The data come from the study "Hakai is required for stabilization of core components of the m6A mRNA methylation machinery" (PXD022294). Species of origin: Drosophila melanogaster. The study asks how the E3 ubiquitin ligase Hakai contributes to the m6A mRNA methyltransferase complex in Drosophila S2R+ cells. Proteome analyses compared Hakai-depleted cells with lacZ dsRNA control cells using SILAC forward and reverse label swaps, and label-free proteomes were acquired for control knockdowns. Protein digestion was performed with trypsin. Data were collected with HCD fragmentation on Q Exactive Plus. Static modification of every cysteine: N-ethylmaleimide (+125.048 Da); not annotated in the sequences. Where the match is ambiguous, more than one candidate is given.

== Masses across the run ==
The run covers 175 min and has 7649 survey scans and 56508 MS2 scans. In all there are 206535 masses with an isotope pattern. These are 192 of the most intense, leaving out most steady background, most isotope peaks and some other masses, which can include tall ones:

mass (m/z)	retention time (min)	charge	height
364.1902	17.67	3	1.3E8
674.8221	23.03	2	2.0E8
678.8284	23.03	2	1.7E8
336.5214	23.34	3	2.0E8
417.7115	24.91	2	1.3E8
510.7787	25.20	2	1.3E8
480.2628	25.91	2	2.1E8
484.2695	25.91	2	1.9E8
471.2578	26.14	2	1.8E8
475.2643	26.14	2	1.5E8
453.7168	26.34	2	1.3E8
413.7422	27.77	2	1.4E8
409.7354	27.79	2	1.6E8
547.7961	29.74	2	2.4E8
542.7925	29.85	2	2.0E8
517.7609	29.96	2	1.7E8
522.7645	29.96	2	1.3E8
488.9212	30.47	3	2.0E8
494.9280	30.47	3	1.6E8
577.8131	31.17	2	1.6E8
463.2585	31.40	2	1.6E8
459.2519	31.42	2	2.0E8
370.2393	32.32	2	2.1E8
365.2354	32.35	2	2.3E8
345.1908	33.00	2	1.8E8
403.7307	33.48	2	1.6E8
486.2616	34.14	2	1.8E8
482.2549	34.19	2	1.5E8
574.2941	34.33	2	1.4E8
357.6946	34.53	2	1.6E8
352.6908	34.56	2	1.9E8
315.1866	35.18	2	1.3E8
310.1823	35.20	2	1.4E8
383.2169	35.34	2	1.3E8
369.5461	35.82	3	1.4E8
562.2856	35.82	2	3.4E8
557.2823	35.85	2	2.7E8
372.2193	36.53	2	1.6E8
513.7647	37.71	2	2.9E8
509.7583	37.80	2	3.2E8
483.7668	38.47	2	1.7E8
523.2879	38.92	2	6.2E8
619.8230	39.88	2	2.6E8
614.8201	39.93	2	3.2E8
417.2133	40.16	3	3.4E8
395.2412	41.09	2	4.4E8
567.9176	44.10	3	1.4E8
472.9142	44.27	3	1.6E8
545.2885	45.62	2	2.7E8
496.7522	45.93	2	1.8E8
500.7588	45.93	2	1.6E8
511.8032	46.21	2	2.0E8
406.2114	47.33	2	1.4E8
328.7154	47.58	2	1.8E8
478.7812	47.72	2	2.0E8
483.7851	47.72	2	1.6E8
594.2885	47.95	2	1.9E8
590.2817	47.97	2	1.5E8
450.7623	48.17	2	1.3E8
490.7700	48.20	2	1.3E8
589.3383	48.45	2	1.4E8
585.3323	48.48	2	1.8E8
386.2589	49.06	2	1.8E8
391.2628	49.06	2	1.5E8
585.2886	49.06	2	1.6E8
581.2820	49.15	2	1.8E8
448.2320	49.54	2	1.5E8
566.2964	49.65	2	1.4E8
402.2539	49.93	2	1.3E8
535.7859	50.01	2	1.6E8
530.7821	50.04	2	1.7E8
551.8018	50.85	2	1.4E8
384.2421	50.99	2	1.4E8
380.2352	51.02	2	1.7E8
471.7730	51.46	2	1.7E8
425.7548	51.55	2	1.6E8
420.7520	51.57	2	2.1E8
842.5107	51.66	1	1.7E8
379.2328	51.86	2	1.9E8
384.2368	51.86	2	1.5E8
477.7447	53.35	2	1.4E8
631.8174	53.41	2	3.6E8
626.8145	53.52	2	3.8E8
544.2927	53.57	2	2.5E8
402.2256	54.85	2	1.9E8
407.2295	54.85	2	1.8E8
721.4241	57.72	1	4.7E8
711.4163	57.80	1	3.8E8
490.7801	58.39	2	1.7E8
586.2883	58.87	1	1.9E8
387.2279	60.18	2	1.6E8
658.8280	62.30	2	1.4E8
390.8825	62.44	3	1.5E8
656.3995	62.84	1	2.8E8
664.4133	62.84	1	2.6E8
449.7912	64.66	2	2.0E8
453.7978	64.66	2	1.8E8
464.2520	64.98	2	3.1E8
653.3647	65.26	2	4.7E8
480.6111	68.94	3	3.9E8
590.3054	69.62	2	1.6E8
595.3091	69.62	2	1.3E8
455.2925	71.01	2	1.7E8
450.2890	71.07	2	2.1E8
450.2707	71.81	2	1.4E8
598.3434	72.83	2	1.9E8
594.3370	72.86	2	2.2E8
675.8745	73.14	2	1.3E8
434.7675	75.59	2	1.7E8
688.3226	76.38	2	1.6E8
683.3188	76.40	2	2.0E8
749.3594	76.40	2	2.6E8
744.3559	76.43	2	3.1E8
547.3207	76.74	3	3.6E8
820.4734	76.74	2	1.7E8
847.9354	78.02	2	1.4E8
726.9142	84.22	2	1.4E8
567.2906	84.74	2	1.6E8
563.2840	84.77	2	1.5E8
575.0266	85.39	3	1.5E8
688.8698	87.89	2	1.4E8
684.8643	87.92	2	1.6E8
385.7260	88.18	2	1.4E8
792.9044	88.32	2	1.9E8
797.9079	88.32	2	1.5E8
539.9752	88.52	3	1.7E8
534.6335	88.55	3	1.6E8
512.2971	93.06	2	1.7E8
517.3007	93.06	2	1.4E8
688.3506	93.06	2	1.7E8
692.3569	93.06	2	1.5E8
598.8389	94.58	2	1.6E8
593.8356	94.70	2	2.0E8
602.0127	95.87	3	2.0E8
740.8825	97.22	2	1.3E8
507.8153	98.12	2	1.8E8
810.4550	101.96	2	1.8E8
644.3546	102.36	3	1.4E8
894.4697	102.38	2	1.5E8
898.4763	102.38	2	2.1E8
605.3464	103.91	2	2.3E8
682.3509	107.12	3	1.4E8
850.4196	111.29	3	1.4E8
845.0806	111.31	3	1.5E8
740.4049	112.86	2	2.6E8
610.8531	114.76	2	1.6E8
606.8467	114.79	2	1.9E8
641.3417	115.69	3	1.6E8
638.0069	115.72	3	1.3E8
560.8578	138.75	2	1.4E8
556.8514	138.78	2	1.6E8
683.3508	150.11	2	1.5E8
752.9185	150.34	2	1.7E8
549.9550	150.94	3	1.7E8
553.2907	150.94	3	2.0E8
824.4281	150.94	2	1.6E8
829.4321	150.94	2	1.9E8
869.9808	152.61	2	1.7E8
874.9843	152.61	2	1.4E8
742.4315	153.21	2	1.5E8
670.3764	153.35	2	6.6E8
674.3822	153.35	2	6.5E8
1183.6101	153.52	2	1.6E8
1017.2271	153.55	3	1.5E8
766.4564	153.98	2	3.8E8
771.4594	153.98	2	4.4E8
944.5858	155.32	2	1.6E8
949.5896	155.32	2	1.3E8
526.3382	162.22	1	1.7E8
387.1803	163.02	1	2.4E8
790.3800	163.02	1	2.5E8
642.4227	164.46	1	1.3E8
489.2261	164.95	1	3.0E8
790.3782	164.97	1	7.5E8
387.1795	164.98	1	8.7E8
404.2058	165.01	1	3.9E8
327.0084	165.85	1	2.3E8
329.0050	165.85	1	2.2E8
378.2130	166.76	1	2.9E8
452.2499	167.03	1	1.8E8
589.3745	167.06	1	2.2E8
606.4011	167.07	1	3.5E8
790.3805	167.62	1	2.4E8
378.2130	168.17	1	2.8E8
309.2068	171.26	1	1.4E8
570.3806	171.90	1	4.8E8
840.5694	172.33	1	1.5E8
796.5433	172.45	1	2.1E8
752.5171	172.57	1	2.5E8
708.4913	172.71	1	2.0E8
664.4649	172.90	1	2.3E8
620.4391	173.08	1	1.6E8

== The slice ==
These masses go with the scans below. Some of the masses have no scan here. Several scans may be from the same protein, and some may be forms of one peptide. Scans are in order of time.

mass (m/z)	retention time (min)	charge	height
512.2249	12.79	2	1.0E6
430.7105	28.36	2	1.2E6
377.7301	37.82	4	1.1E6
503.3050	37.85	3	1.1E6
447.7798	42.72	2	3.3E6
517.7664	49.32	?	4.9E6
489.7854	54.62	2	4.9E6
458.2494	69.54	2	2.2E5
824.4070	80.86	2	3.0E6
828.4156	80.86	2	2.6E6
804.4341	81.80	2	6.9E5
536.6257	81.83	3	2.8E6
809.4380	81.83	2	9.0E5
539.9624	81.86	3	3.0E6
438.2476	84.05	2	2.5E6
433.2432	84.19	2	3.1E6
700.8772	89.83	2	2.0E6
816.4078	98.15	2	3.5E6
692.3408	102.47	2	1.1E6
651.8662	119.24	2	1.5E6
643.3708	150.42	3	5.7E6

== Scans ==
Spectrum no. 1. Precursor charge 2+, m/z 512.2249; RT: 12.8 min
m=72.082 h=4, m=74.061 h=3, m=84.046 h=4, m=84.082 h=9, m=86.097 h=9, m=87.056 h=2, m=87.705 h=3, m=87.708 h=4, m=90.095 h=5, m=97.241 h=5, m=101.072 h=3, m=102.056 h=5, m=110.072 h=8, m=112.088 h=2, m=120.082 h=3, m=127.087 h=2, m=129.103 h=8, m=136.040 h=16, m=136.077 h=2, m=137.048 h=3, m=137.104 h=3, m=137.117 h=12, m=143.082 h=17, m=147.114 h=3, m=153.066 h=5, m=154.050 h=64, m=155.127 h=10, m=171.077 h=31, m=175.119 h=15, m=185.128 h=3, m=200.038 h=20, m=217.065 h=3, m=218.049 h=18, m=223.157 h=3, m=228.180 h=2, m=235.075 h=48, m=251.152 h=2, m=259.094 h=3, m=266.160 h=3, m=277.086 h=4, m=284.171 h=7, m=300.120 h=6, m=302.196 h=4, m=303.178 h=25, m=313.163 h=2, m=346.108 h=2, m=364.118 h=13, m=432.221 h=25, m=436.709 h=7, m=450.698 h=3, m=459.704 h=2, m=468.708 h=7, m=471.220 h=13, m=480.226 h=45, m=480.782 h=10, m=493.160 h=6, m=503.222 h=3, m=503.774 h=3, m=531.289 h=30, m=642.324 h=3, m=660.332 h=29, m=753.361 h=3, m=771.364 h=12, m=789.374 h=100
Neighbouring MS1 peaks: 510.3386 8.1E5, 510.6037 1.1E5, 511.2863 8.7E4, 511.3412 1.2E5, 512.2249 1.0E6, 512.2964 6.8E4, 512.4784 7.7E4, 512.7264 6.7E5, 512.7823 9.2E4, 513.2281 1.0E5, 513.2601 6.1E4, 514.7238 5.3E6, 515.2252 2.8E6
Proposed peptides: {"SM[Oxidation]EEVEQR": "firm, 99%"}
Source protein: Tudor and KH domain-containing protein homolog (papi, Q9VQ91)
Ions assigned: 72.082: immonium V; 84.046: immonium E-H2O; 101.072: immonium Q; 102.056: immonium E; 112.088: immonium R-NH3; 171.077: b2-CH4SO; 175.119: y1; 217.065: b2-H2O; 235.075: b2; 259.094: int(EE); 277.086: int(M[Oxidation]E); 300.120: b3-CH4SO; 303.178: y2; 346.108: b3-H2O; 364.118: b3; 432.221: y3; 436.709: y7-CH4SO++; 459.704: y7-H2O++; 468.708: y7++; 480.226: precursor-CH4SO++; 493.160: b4; 503.222: precursor-H2O++; 531.289: y4; 642.324: y5-H2O; 660.332: y5; 771.364: y6-H2O; 789.374: y6

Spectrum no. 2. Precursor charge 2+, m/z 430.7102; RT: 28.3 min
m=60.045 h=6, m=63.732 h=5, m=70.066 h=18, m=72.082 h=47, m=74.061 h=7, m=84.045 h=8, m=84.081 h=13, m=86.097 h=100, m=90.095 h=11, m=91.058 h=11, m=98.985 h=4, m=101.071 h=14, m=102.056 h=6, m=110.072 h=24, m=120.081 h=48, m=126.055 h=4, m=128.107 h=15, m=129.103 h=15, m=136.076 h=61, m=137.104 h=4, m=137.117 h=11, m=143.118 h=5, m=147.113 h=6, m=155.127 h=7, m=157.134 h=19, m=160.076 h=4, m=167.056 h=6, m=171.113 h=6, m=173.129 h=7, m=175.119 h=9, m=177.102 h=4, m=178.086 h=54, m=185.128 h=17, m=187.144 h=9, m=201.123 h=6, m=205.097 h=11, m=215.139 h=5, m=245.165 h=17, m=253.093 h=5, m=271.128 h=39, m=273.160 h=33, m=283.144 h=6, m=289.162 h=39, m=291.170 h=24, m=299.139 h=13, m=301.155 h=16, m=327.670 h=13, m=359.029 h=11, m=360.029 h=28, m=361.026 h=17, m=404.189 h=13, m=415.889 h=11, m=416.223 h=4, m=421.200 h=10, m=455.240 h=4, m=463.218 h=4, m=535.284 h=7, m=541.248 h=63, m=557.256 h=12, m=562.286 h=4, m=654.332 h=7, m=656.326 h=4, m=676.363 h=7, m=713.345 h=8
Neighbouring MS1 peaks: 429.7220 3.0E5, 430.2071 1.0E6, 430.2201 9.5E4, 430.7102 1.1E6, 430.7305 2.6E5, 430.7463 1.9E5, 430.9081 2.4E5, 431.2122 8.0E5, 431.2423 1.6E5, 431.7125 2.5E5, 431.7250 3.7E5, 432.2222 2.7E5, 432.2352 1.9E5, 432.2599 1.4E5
Proposed peptides: {"FGVQEDR[Label:13C(6)15N(4)]": "tentative, 45%", "other": "tentative, 55%"}
Source protein: Cortactin, isoform A (Cortactin, Q9VDF4), if the peptide is right
Ions assigned: 72.082: immonium V; 84.045: immonium E-H2O; 101.071: immonium Q; 102.056: immonium E; 120.081: immonium F; 177.102: a2; 185.128: y1; 205.097: b2; 557.256: y4; 656.326: y5; 713.345: y6

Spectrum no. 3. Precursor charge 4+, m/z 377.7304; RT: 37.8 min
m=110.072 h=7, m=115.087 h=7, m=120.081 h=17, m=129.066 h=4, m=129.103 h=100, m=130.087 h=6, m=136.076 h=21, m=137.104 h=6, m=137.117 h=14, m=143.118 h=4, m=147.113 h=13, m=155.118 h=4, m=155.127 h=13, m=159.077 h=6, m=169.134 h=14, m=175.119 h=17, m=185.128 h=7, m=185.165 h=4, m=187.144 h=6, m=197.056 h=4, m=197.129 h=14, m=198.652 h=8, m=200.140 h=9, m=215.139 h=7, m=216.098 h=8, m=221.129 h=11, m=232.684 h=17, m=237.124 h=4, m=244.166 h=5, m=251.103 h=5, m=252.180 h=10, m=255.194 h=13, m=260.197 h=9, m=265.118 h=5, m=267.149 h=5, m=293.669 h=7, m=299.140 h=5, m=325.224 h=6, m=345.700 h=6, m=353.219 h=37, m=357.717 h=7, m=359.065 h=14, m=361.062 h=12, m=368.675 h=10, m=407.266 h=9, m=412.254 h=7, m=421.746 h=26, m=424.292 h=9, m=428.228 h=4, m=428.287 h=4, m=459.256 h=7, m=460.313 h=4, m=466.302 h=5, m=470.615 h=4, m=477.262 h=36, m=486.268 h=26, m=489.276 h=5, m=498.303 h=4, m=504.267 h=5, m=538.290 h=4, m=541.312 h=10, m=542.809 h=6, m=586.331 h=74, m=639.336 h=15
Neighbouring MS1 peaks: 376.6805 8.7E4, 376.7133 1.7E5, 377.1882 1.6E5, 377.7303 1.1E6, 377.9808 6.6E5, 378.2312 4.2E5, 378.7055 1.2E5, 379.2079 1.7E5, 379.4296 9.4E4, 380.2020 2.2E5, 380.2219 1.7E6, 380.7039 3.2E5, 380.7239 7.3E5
Proposed peptides: {"VKPVIEGAKPSNLR": "firm, 99%"}
Source protein: Cortactin, isoform A (Cortactin, Q9VDF4)
Ions assigned: 175.119: y1; 293.669: y5++; 325.224: b3; 353.219: b7-H2O++; 357.717: y6++; 407.266: b4-NH3; 421.746: y8++; 424.292: b4; 477.262: y9-H2O++; 486.268: y9++; 489.276: y4; 542.809: y10++; 586.331: y5

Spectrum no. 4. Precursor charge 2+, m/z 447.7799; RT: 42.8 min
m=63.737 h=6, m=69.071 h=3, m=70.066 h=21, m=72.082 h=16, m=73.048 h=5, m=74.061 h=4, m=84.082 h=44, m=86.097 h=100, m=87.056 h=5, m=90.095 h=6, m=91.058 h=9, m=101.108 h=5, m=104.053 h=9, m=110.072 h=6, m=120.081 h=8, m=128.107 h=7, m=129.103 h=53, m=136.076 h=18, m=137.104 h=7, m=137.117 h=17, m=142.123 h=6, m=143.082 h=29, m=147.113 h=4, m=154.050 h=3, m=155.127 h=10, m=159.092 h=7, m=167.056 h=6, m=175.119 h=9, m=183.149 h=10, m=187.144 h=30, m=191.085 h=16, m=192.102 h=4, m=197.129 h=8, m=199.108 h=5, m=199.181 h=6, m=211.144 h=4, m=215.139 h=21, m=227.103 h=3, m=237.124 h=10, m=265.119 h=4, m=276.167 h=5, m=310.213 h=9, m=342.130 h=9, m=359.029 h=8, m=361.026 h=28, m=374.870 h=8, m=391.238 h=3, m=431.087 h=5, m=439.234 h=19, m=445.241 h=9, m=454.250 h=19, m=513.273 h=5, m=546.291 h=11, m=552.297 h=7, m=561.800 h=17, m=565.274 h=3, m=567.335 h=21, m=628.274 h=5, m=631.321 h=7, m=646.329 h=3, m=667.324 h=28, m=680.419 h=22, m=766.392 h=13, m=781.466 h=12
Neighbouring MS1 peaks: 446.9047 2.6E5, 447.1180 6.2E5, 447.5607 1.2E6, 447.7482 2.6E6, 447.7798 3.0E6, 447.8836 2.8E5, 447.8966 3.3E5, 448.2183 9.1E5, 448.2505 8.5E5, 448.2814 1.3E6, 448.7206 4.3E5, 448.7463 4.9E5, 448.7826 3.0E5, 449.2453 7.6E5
Proposed peptides: {"ITIIGNQK[Label:13C(6)15N(2)]": "firm, 99%"}
Source protein: Tudor and KH domain-containing protein homolog (papi, Q9VQ91)
Ions assigned: 74.061: immonium T; 86.097: immonium L/I; 87.056: immonium N; 137.117: y1-H2O; 155.127: y1; 187.144: a2; 197.129: b2-H2O; 215.139: b2; 310.213: b3-H2O; 391.238: y7++; 454.250: y4; 567.335: y5; 680.419: y6; 781.466: y7

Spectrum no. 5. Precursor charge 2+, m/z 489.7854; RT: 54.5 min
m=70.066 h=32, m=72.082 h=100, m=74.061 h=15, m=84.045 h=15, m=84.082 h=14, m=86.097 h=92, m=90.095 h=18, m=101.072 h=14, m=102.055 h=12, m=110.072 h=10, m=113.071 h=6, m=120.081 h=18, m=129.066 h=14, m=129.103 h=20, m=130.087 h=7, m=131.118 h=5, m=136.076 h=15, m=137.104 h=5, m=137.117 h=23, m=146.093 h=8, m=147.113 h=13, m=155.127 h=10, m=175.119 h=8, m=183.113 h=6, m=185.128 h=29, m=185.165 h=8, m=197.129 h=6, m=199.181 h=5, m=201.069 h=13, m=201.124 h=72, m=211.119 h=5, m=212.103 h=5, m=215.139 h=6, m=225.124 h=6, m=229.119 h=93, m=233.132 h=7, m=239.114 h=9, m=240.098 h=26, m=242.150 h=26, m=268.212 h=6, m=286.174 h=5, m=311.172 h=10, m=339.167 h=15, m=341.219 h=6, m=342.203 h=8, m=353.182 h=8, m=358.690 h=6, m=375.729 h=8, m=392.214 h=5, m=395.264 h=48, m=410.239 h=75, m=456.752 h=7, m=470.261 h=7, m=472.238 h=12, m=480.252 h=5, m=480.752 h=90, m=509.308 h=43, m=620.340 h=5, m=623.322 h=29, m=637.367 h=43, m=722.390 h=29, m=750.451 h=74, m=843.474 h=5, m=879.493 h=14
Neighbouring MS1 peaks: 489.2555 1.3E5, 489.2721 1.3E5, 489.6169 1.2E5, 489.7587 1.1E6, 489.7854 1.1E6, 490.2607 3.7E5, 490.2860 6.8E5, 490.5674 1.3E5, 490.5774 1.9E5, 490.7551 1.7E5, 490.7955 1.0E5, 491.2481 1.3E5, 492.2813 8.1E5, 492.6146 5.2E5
Proposed peptides: {"VELQVPQR[Label:13C(6)15N(4)]": "firm, 99%"}
Source protein: Tudor and KH domain-containing protein homolog (papi, Q9VQ91)
Ions assigned: 70.066: immonium P; 72.082: immonium V; 84.045: immonium E-H2O; 86.097: immonium L/I; 101.072: immonium Q; 102.055: immonium E; 185.128: y1; 197.129: int(VP); 201.124: a2; 229.119: b2; 242.150: int(LQ); 341.219: int(LQV); 342.203: b3; 375.729: y6++; 410.239: y3; 470.261: b4; 509.308: y4; 620.340: y5-NH3; 637.367: y5; 750.451: y6; 879.493: y7

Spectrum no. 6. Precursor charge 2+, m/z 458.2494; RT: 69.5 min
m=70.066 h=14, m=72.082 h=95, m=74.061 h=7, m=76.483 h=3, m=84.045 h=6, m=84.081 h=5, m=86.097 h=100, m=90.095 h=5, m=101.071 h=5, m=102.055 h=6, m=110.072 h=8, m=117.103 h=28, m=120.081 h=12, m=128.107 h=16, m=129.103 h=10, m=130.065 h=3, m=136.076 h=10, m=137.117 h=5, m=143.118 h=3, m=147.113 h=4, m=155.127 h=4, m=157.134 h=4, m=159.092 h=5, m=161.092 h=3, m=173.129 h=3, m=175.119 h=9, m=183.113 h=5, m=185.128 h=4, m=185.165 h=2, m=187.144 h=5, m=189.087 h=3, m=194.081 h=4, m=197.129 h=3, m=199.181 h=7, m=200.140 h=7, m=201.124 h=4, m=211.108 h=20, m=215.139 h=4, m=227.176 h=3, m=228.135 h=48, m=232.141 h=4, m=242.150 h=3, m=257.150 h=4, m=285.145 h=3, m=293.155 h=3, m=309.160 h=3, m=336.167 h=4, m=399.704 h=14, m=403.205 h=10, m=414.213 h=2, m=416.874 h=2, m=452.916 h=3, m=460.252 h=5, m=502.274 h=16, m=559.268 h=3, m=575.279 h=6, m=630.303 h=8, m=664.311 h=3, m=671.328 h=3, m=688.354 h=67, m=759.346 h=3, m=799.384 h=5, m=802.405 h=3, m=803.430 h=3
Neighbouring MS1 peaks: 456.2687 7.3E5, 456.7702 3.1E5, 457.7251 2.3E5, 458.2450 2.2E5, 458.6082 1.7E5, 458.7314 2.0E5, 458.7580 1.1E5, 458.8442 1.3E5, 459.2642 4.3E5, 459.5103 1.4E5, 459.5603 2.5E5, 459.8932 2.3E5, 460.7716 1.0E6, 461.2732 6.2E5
Proposed peptides: {"LNIDLN[Deamidated]GR": "good, 95%"}
Source protein: Tudor and KH domain-containing protein homolog (papi, Q9VQ91)
Ions assigned: 86.097: immonium L/I; 175.119: y1; 200.140: a2; 211.108: b2-NH3; 228.135: b2; 232.141: y2; 460.252: y4; 575.279: y5; 802.405: y7

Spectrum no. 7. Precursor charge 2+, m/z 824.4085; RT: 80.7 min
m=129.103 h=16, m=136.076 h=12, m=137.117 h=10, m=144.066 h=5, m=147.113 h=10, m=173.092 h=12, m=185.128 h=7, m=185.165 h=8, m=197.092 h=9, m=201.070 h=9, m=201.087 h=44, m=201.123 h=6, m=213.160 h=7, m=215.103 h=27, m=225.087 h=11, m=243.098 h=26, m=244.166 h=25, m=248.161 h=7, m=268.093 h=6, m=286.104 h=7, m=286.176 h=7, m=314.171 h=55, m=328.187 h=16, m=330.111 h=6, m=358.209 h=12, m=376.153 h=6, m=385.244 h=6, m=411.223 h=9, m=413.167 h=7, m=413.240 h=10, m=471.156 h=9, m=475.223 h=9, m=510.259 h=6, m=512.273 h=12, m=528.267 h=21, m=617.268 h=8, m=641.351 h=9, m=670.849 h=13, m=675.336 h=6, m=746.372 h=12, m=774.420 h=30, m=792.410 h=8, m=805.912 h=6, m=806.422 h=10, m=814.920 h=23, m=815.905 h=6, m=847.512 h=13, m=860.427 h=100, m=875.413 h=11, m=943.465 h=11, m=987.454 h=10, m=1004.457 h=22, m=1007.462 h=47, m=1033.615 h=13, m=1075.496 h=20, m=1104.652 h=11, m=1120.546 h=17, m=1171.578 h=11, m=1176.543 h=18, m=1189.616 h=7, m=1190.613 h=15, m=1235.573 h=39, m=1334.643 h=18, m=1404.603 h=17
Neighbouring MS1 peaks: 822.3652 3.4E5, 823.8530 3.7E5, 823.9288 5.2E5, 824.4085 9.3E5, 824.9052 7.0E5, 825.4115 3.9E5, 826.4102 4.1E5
Proposed peptides: {"AEIVDIM[Oxidation]PNQYNPK": "firm, 99%"}
Source protein: Tudor and KH domain-containing protein homolog (papi, Q9VQ91)
Ions assigned: 129.103: y1-H2O; 136.076: immonium Y; 147.113: y1; 173.092: a2; 185.165: int(IV-CO); 201.087: b2; 213.160: int(IV); 215.103: int(VD); 244.166: y2; 286.176: a3; 314.171: b3; 328.187: int(IVD); 358.209: y3; 376.153: int(DIM[Oxidation]); 385.244: a4; 413.240: b4; 475.223: int(VDIM[Oxidation]); 510.259: b5-H2O; 528.267: b5; 617.268: int(PNQYN); 641.351: b6; 792.410: precursor-CH4SO++; 860.427: y7; 943.465: y8-CH4SO; 1007.462: y8; 1120.546: y9; 1171.578: y10-CH4SO; 1235.573: y10; 1334.643: y11

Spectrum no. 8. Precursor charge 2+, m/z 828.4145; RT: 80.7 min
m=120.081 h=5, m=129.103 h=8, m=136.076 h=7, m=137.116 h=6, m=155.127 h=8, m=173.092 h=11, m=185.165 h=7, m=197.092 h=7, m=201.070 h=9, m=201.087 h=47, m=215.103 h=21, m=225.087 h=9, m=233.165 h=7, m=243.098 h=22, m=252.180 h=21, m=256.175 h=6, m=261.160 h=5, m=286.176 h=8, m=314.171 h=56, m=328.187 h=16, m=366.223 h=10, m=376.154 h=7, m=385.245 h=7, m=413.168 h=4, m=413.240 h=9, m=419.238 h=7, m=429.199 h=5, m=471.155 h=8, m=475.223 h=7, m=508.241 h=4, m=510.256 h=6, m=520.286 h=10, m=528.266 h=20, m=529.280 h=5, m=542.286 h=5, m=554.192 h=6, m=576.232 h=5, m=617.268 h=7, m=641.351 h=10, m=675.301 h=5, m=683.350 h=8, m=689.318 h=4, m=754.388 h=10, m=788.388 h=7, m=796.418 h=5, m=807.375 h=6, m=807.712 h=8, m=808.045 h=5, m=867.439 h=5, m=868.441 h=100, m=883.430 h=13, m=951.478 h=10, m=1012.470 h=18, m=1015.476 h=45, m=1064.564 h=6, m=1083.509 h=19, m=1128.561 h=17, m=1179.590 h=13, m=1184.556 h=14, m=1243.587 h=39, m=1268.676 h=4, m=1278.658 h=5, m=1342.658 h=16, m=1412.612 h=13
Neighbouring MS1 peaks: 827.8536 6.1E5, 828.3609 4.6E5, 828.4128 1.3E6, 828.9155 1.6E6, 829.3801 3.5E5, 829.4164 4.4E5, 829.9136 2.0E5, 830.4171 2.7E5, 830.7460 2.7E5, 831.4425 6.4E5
Relative to scan 7, the neutral mass is about 8.01 Da heavier. Recurring here: that scan's b2, b3, b4, b5 and b6. Shifted by that mass: that scan's y1 to 155.127, y2 to 252.180, y3 to 366.223, y7 to 868.441, y8 to 1015.476.
Proposed peptides: {"AEIVDIM[Oxidation]PNQYNPK[Label:13C(6)15N(2)]": "firm, 99%"}
Source protein: Tudor and KH domain-containing protein homolog (papi, Q9VQ91)
Ions assigned: 136.076: immonium Y; 137.116: y1-H2O; 155.127: y1; 173.092: a2; 201.087: b2; 215.103: int(VD); 252.180: y2; 286.176: a3; 314.171: b3; 328.187: int(IVD); 366.223: y3; 376.154: int(DIM[Oxidation]); 385.245: a4; 413.240: b4; 475.223: int(VDIM[Oxidation]); 508.241: y8++; 510.256: b5-H2O; 528.266: b5; 617.268: int(PNQYN); 641.351: b6; 788.388: b7; 796.418: precursor-CH4SO++; 868.441: y7; 951.478: y8-CH4SO; 1015.476: y8; 1064.564: y9-CH4SO; 1128.561: y9; 1179.590: y10-CH4SO; 1243.587: y10; 1278.658: y11-CH4SO; 1342.658: y11

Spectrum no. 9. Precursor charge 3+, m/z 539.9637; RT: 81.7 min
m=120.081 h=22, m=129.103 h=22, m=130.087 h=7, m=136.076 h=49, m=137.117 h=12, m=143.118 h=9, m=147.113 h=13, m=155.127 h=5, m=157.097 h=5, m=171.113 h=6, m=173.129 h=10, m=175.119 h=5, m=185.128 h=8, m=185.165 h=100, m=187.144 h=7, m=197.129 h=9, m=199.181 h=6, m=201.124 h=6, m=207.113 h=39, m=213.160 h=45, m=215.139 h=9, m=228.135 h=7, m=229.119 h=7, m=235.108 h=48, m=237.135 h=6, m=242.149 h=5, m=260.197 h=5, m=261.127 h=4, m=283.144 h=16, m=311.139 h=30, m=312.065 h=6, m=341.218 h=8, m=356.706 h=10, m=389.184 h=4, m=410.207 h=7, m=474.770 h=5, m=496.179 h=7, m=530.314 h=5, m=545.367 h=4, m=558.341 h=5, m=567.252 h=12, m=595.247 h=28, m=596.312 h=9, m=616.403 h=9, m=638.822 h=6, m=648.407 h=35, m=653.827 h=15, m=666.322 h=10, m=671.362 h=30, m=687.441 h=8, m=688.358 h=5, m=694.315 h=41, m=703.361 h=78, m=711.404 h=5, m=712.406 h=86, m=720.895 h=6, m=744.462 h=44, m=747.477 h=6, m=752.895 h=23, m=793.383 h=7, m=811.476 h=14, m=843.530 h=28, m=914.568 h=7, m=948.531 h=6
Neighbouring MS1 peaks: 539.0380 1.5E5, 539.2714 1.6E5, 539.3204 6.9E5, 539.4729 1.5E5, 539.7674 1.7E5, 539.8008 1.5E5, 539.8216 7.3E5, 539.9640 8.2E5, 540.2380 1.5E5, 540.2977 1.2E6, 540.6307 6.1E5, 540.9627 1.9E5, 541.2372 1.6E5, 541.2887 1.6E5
Proposed peptides: {"IVVDNEHVPLIM[Oxidation]GR[Label:13C(6)15N(4)]": "firm, 99%"}
Source protein: Tudor and KH domain-containing protein homolog (papi, Q9VQ91)
Ions assigned: 185.128: y1; 185.165: a2; 213.160: b2; 242.149: y2; 356.706: y6++; 389.184: y3; 474.770: y8++; 496.179: int(DNEH); 596.312: y10++; 648.407: y6-CH4SO; 653.827: y11++; 671.362: y12-CH4SO++; 703.361: y12++; 712.406: y6; 720.895: y13-CH4SO++; 747.477: y7-CH4SO; 752.895: y13++; 811.476: y7; 948.531: y8

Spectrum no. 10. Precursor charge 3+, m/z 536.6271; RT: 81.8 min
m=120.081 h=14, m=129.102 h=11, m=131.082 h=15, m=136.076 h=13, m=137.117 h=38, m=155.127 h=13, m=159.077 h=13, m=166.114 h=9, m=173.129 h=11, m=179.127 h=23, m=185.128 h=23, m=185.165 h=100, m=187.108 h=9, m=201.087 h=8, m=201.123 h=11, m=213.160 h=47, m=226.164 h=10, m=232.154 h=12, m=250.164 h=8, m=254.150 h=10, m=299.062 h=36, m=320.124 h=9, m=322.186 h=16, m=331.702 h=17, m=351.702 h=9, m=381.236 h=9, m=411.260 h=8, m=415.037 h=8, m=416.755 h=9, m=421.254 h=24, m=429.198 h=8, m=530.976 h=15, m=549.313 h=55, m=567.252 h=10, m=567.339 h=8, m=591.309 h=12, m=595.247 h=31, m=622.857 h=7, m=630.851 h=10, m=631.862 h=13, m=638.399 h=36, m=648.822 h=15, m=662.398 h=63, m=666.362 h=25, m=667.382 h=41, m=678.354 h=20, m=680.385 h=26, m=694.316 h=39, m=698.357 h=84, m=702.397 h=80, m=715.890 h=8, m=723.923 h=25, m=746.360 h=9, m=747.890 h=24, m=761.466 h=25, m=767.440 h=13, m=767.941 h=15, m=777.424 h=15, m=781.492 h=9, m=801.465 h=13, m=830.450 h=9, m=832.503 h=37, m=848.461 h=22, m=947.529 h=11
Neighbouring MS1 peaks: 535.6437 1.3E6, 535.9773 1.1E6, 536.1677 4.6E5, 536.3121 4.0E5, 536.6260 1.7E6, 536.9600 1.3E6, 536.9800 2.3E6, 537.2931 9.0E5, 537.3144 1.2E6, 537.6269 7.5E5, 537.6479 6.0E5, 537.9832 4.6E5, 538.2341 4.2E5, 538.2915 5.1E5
Relative to scan 9, the neutral mass is about 10.01 Da lighter. The peaks in common include that scan's b2. Moved by the same mass, divided by the ion's charge: that scan's y6 to 702.397, y6++ to 351.702, y7 to 801.465, y10++ to 591.309, y11++ to 648.822.
Proposed peptides: {"IVVDNEHVPLIM[Oxidation]GR": "good, 90%"}
Source protein: Tudor and KH domain-containing protein homolog (papi, Q9VQ91)
Ions assigned: 185.165: a2; 213.160: b2; 351.702: y6++; 591.309: y10++; 638.399: y6-CH4SO; 648.822: y11++; 666.362: y12-CH4SO++; 698.357: y12++; 702.397: y6; 715.890: y13-CH4SO++; 747.890: y13++; 801.465: y7

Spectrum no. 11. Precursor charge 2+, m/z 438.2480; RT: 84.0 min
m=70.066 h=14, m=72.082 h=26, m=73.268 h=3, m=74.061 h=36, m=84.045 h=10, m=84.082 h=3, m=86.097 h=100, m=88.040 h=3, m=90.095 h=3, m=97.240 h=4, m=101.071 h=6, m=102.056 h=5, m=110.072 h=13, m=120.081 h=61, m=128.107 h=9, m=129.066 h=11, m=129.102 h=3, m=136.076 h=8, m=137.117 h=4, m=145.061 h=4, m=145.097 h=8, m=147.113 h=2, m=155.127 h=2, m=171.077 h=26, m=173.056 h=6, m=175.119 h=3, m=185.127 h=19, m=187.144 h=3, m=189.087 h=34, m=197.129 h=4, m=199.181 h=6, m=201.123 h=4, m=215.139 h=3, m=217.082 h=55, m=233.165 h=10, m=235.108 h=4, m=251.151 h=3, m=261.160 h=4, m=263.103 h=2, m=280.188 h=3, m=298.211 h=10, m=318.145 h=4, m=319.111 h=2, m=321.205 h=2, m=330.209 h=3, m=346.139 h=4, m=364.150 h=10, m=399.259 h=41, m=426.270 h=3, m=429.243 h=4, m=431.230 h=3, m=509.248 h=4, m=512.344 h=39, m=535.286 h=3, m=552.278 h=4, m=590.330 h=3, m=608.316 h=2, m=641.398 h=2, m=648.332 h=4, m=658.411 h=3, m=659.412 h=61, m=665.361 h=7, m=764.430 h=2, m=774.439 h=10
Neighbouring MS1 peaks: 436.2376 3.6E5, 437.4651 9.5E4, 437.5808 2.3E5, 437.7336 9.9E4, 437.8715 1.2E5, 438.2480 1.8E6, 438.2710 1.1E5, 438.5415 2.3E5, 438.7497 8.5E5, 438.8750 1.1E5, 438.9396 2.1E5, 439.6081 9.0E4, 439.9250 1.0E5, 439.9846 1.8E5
Proposed peptides: {"TDFLTLR[Label:13C(6)15N(4)]": "firm, 99%"}
Source protein: Tudor and KH domain-containing protein homolog (papi, Q9VQ91)
Ions assigned: 74.061: a1; 86.097: immonium L/I; 88.040: immonium D; 120.081: immonium F; 185.127: y1; 187.144: int(LT-CO); 189.087: a2; 197.129: int(LT-H2O); 215.139: int(LT); 217.082: b2; 233.165: int(FL-CO); 235.108: int(DF-CO); 261.160: int(FL); 263.103: int(DF); 298.211: y2; 321.205: y5-H2O++; 330.209: y5++; 346.139: b3-H2O; 364.150: b3; 399.259: y3; 429.243: precursor-H2O++; 512.344: y4; 641.398: y5-H2O; 659.412: y5; 774.439: y6

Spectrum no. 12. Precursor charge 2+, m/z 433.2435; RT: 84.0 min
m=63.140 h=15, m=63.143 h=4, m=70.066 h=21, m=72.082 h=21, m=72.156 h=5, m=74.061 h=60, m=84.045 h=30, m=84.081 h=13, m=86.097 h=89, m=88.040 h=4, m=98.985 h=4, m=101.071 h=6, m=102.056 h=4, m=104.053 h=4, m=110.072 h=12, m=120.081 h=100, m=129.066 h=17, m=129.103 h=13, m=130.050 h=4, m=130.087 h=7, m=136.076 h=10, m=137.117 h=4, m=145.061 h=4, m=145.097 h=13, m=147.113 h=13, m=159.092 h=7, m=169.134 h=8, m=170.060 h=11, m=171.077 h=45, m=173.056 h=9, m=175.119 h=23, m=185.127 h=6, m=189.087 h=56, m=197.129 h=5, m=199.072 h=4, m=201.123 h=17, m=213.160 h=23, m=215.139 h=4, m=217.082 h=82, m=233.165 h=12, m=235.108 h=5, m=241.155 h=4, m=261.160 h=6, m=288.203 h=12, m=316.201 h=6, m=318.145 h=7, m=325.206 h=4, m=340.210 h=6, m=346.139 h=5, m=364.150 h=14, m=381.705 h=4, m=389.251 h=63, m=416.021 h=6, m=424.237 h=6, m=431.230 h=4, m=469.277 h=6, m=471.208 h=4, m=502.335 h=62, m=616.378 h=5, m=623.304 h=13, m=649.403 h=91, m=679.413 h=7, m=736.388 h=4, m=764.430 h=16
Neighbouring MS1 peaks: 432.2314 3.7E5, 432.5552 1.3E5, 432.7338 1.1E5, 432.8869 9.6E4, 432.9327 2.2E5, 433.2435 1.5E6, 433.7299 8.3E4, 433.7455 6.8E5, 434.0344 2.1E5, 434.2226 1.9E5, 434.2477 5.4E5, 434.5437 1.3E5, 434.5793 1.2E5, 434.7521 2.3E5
Against scan 11, the neutral mass is about 10.01 Da lighter. Recurring here: that scan's b2 and b3. Moved by the same mass: scan 11's y1 to 175.119, y2 to 288.203, y3 to 389.251, y4 to 502.335, y5 to 649.403.
Proposed peptides: {"TDFLTLR": "firm, 99%"}
Source protein: Tudor and KH domain-containing protein homolog (papi, Q9VQ91)
Ions assigned: 74.061: a1; 86.097: immonium L/I; 88.040: immonium D; 120.081: immonium F; 175.119: y1; 189.087: a2; 197.129: int(LT-H2O); 199.072: b2-H2O; 215.139: int(LT); 217.082: b2; 233.165: int(FL-CO); 261.160: int(FL); 288.203: y2; 316.201: y5-H2O++; 325.206: y5++; 346.139: b3-H2O; 364.150: b3; 389.251: y3; 424.237: precursor-H2O++; 502.335: y4; 649.403: y5; 764.430: y6

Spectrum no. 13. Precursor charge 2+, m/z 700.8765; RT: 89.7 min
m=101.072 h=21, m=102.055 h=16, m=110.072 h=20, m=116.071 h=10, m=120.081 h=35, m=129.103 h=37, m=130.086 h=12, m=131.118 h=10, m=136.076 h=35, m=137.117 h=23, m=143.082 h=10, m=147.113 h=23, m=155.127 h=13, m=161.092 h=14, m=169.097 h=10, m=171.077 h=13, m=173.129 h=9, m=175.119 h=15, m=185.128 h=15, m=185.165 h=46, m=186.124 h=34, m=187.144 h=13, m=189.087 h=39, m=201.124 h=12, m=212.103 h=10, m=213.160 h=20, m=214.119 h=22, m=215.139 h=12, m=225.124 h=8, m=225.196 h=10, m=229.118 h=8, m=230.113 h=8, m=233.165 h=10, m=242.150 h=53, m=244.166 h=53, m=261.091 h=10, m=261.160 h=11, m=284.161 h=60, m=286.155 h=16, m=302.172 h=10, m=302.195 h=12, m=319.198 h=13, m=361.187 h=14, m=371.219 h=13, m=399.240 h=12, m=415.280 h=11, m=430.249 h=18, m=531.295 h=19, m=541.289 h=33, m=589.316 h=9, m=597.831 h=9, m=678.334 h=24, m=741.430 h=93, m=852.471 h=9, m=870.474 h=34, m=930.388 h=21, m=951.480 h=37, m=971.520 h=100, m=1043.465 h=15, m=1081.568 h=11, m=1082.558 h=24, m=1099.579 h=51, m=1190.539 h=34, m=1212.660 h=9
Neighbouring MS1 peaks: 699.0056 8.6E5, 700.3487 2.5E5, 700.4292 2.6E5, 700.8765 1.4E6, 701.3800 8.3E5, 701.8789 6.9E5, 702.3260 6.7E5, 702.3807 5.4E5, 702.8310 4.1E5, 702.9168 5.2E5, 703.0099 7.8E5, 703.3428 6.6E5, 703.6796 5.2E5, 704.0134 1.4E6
Proposed peptides: {"STIQTEPITWPK": "firm, 99%"}
Source protein: Tudor and KH domain-containing protein homolog (papi, Q9VQ91)
Ions assigned: 101.072: immonium Q; 102.055: immonium E; 129.103: y1-H2O; 130.086: y1-NH3; 147.113: y1; 161.092: a2; 171.077: b2-H2O; 187.144: int(TI-CO); 189.087: b2; 212.103: int(QT-H2O); 215.139: int(TI); 230.113: int(QT); 242.150: int(IQ); 244.166: y2; 284.161: b3-H2O; 302.172: b3; 371.219: y6++; 430.249: y3; 531.295: y4; 541.289: y9-H2O++; 597.831: y10-H2O++; 741.430: y6; 852.471: y7-H2O; 1081.568: y9-H2O; 1082.558: y9-NH3; 1099.579: y9; 1212.660: y10

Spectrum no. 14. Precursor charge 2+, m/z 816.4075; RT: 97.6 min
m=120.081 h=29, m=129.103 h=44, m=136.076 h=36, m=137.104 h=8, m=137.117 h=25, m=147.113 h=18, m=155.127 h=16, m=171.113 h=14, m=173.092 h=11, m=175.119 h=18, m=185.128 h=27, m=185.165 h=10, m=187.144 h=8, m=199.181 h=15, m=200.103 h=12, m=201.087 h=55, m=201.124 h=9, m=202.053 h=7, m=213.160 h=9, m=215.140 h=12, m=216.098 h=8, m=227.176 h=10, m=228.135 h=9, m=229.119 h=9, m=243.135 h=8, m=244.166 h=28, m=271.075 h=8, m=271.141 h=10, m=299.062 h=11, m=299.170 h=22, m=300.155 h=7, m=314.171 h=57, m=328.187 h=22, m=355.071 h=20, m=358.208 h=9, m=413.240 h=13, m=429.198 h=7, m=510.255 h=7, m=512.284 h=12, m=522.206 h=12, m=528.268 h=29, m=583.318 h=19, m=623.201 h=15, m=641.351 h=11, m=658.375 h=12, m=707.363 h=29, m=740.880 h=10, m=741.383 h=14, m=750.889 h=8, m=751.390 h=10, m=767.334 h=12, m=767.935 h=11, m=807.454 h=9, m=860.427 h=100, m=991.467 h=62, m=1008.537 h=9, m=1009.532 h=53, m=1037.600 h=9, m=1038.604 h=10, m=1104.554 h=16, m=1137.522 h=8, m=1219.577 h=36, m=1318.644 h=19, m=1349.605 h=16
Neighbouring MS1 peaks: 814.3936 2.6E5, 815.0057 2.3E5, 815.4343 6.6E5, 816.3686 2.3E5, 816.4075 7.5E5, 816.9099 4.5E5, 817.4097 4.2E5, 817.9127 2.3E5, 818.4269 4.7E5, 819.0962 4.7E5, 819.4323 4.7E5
Compared with scan 7, this peptide measures about 16.00 Da lighter. The peaks in common include scan 7's b3, b4, b5, b6, y1, y2, y3 and y7. Moved by the same mass: scan 7's y8 to 991.467, y9 to 1104.554, y10 to 1219.577, y11 to 1318.644.
Proposed peptides: {"AEIVDIMPNQYNPK": "firm, 99%"}
Source protein: Tudor and KH domain-containing protein homolog (papi, Q9VQ91)
Ions assigned: 129.103: y1-H2O; 136.076: immonium Y; 147.113: y1; 173.092: a2; 185.165: int(IV-CO); 201.087: b2; 201.124: int(DI-CO); 213.160: int(IV); 215.140: int(EI-CO); 229.119: int(DI); 243.135: int(EI); 244.166: y2; 314.171: b3; 328.187: int(IVD); 358.208: y3; 413.240: b4; 510.255: b5-H2O; 528.268: b5; 641.351: b6; 707.363: y12-H2O++; 860.427: y7; 991.467: y8; 1104.554: y9; 1219.577: y10; 1318.644: y11

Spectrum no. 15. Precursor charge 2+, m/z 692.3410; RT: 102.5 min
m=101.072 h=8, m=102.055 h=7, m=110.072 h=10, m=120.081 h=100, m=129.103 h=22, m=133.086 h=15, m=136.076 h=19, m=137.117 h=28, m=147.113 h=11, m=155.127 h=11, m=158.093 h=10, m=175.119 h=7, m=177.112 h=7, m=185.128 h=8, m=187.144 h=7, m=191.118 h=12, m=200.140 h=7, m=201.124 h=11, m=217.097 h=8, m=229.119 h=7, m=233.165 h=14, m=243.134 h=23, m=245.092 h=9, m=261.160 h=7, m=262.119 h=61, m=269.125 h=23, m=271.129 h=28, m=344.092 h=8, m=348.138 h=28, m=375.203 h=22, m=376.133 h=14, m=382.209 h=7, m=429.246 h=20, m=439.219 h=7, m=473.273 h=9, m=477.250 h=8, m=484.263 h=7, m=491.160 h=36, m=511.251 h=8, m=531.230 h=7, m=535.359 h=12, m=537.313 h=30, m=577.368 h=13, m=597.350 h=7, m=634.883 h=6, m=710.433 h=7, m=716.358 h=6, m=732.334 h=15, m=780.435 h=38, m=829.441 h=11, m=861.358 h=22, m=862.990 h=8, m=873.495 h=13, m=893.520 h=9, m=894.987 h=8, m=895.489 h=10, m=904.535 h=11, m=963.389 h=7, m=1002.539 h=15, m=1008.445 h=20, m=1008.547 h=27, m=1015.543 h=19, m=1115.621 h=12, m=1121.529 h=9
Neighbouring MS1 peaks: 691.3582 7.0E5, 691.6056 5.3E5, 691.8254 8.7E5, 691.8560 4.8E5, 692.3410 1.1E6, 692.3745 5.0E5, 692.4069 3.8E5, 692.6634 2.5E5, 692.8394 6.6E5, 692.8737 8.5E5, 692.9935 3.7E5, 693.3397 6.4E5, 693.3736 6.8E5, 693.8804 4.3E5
Proposed peptides: {"FCDISGVPDAVK[Label:13C(6)15N(2)]": "fair, 80%", "other": "speculative, 20%"}
Source protein: Tudor and KH domain-containing protein homolog (papi, Q9VQ91), if the peptide is right
Ions assigned: 120.081: immonium F; 137.117: y1-H2O; 155.127: y1; 348.138: a2; 376.133: b2; 382.209: y8-NH3++; 491.160: b3; 537.313: y5; 780.435: y8; 893.520: y9; 1008.547: y10

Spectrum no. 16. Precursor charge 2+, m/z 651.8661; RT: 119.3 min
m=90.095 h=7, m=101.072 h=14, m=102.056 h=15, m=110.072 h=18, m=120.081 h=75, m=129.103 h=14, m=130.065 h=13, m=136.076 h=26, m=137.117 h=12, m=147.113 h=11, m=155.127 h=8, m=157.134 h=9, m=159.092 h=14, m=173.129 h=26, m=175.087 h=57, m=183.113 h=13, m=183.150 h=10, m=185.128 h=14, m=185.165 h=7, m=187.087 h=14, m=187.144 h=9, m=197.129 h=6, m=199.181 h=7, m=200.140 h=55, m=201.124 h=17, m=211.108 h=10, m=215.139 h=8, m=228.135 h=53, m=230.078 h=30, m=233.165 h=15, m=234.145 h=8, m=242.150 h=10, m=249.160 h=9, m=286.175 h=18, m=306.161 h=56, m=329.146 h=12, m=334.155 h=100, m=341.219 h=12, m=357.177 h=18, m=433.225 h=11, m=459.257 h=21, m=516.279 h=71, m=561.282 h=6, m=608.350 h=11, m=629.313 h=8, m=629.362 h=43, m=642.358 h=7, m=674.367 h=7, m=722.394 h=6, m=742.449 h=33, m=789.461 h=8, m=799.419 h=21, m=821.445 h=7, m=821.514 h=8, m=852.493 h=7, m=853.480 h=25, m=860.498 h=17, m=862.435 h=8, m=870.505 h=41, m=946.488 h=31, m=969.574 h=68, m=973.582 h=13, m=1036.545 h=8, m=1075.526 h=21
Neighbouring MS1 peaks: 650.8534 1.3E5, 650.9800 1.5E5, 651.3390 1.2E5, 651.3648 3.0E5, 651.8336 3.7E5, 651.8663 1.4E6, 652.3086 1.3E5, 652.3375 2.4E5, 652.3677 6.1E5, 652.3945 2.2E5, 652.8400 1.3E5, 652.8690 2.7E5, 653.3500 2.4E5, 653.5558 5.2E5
Proposed peptides: {"FWVQLIGPQSK": "firm, 99%"}
Source protein: Tudor and KH domain-containing protein homolog (papi, Q9VQ91)
Ions assigned: 101.072: immonium Q; 120.081: immonium F; 129.103: y1-H2O; 147.113: y1; 159.092: immonium W; 200.140: int(VQ-CO); 228.135: int(VQ); 234.145: y2; 242.150: int(QL); 306.161: a2; 334.155: b2; 341.219: int(VQL); 433.225: b3; 459.257: y4; 516.279: y5; 561.282: b4; 629.362: y6; 674.367: b5; 742.449: y7; 852.493: y8-H2O; 853.480: y8-NH3; 870.505: y8; 969.574: y9

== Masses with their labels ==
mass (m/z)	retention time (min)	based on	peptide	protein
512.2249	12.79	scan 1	SM[Oxidation]EEVEQR	papi
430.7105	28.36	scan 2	FGVQEDR[Label:13C(6)15N(4)] (only a guess)	Cortactin, if the peptide is right
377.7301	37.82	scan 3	VKPVIEGAKPSNLR	Cortactin
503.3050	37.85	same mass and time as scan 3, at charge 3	VKPVIEGAKPSNLR	Cortactin
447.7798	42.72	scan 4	ITIIGNQK[Label:13C(6)15N(2)]	papi
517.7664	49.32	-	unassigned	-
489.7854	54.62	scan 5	VELQVPQR[Label:13C(6)15N(4)]	papi
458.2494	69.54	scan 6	LNIDLN[Deamidated]GR	papi
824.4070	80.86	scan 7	AEIVDIM[Oxidation]PNQYNPK	papi
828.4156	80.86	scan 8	AEIVDIM[Oxidation]PNQYNPK[Label:13C(6)15N(2)]	papi
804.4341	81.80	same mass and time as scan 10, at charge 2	IVVDNEHVPLIM[Oxidation]GR	papi
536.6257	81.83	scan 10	IVVDNEHVPLIM[Oxidation]GR	papi
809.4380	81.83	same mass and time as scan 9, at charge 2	IVVDNEHVPLIM[Oxidation]GR[Label:13C(6)15N(4)]	papi
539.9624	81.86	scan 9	IVVDNEHVPLIM[Oxidation]GR[Label:13C(6)15N(4)]	papi
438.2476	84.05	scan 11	TDFLTLR[Label:13C(6)15N(4)]	papi
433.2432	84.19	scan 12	TDFLTLR	papi
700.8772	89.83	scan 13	STIQTEPITWPK	papi
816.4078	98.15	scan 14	AEIVDIMPNQYNPK	papi
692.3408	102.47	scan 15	FCDISGVPDAVK[Label:13C(6)15N(2)] (uncertain)	papi, if the peptide is right
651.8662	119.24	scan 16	FWVQLIGPQSK	papi
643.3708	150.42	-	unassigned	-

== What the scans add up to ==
- Scans 1, 4, 5, 6, 7, 8, 9, 10, 11, 12, 13, 14 and 16: 9 peptides of Tudor and KH domain-containing protein homolog (papi, Q9VQ91). These scans cover residues 70-83, 139-146, 170-177, 183-190, 212-219, 274-284, 330-343, 370-376 and 389-400 of its 576 residues. Scan 15 may belong here too.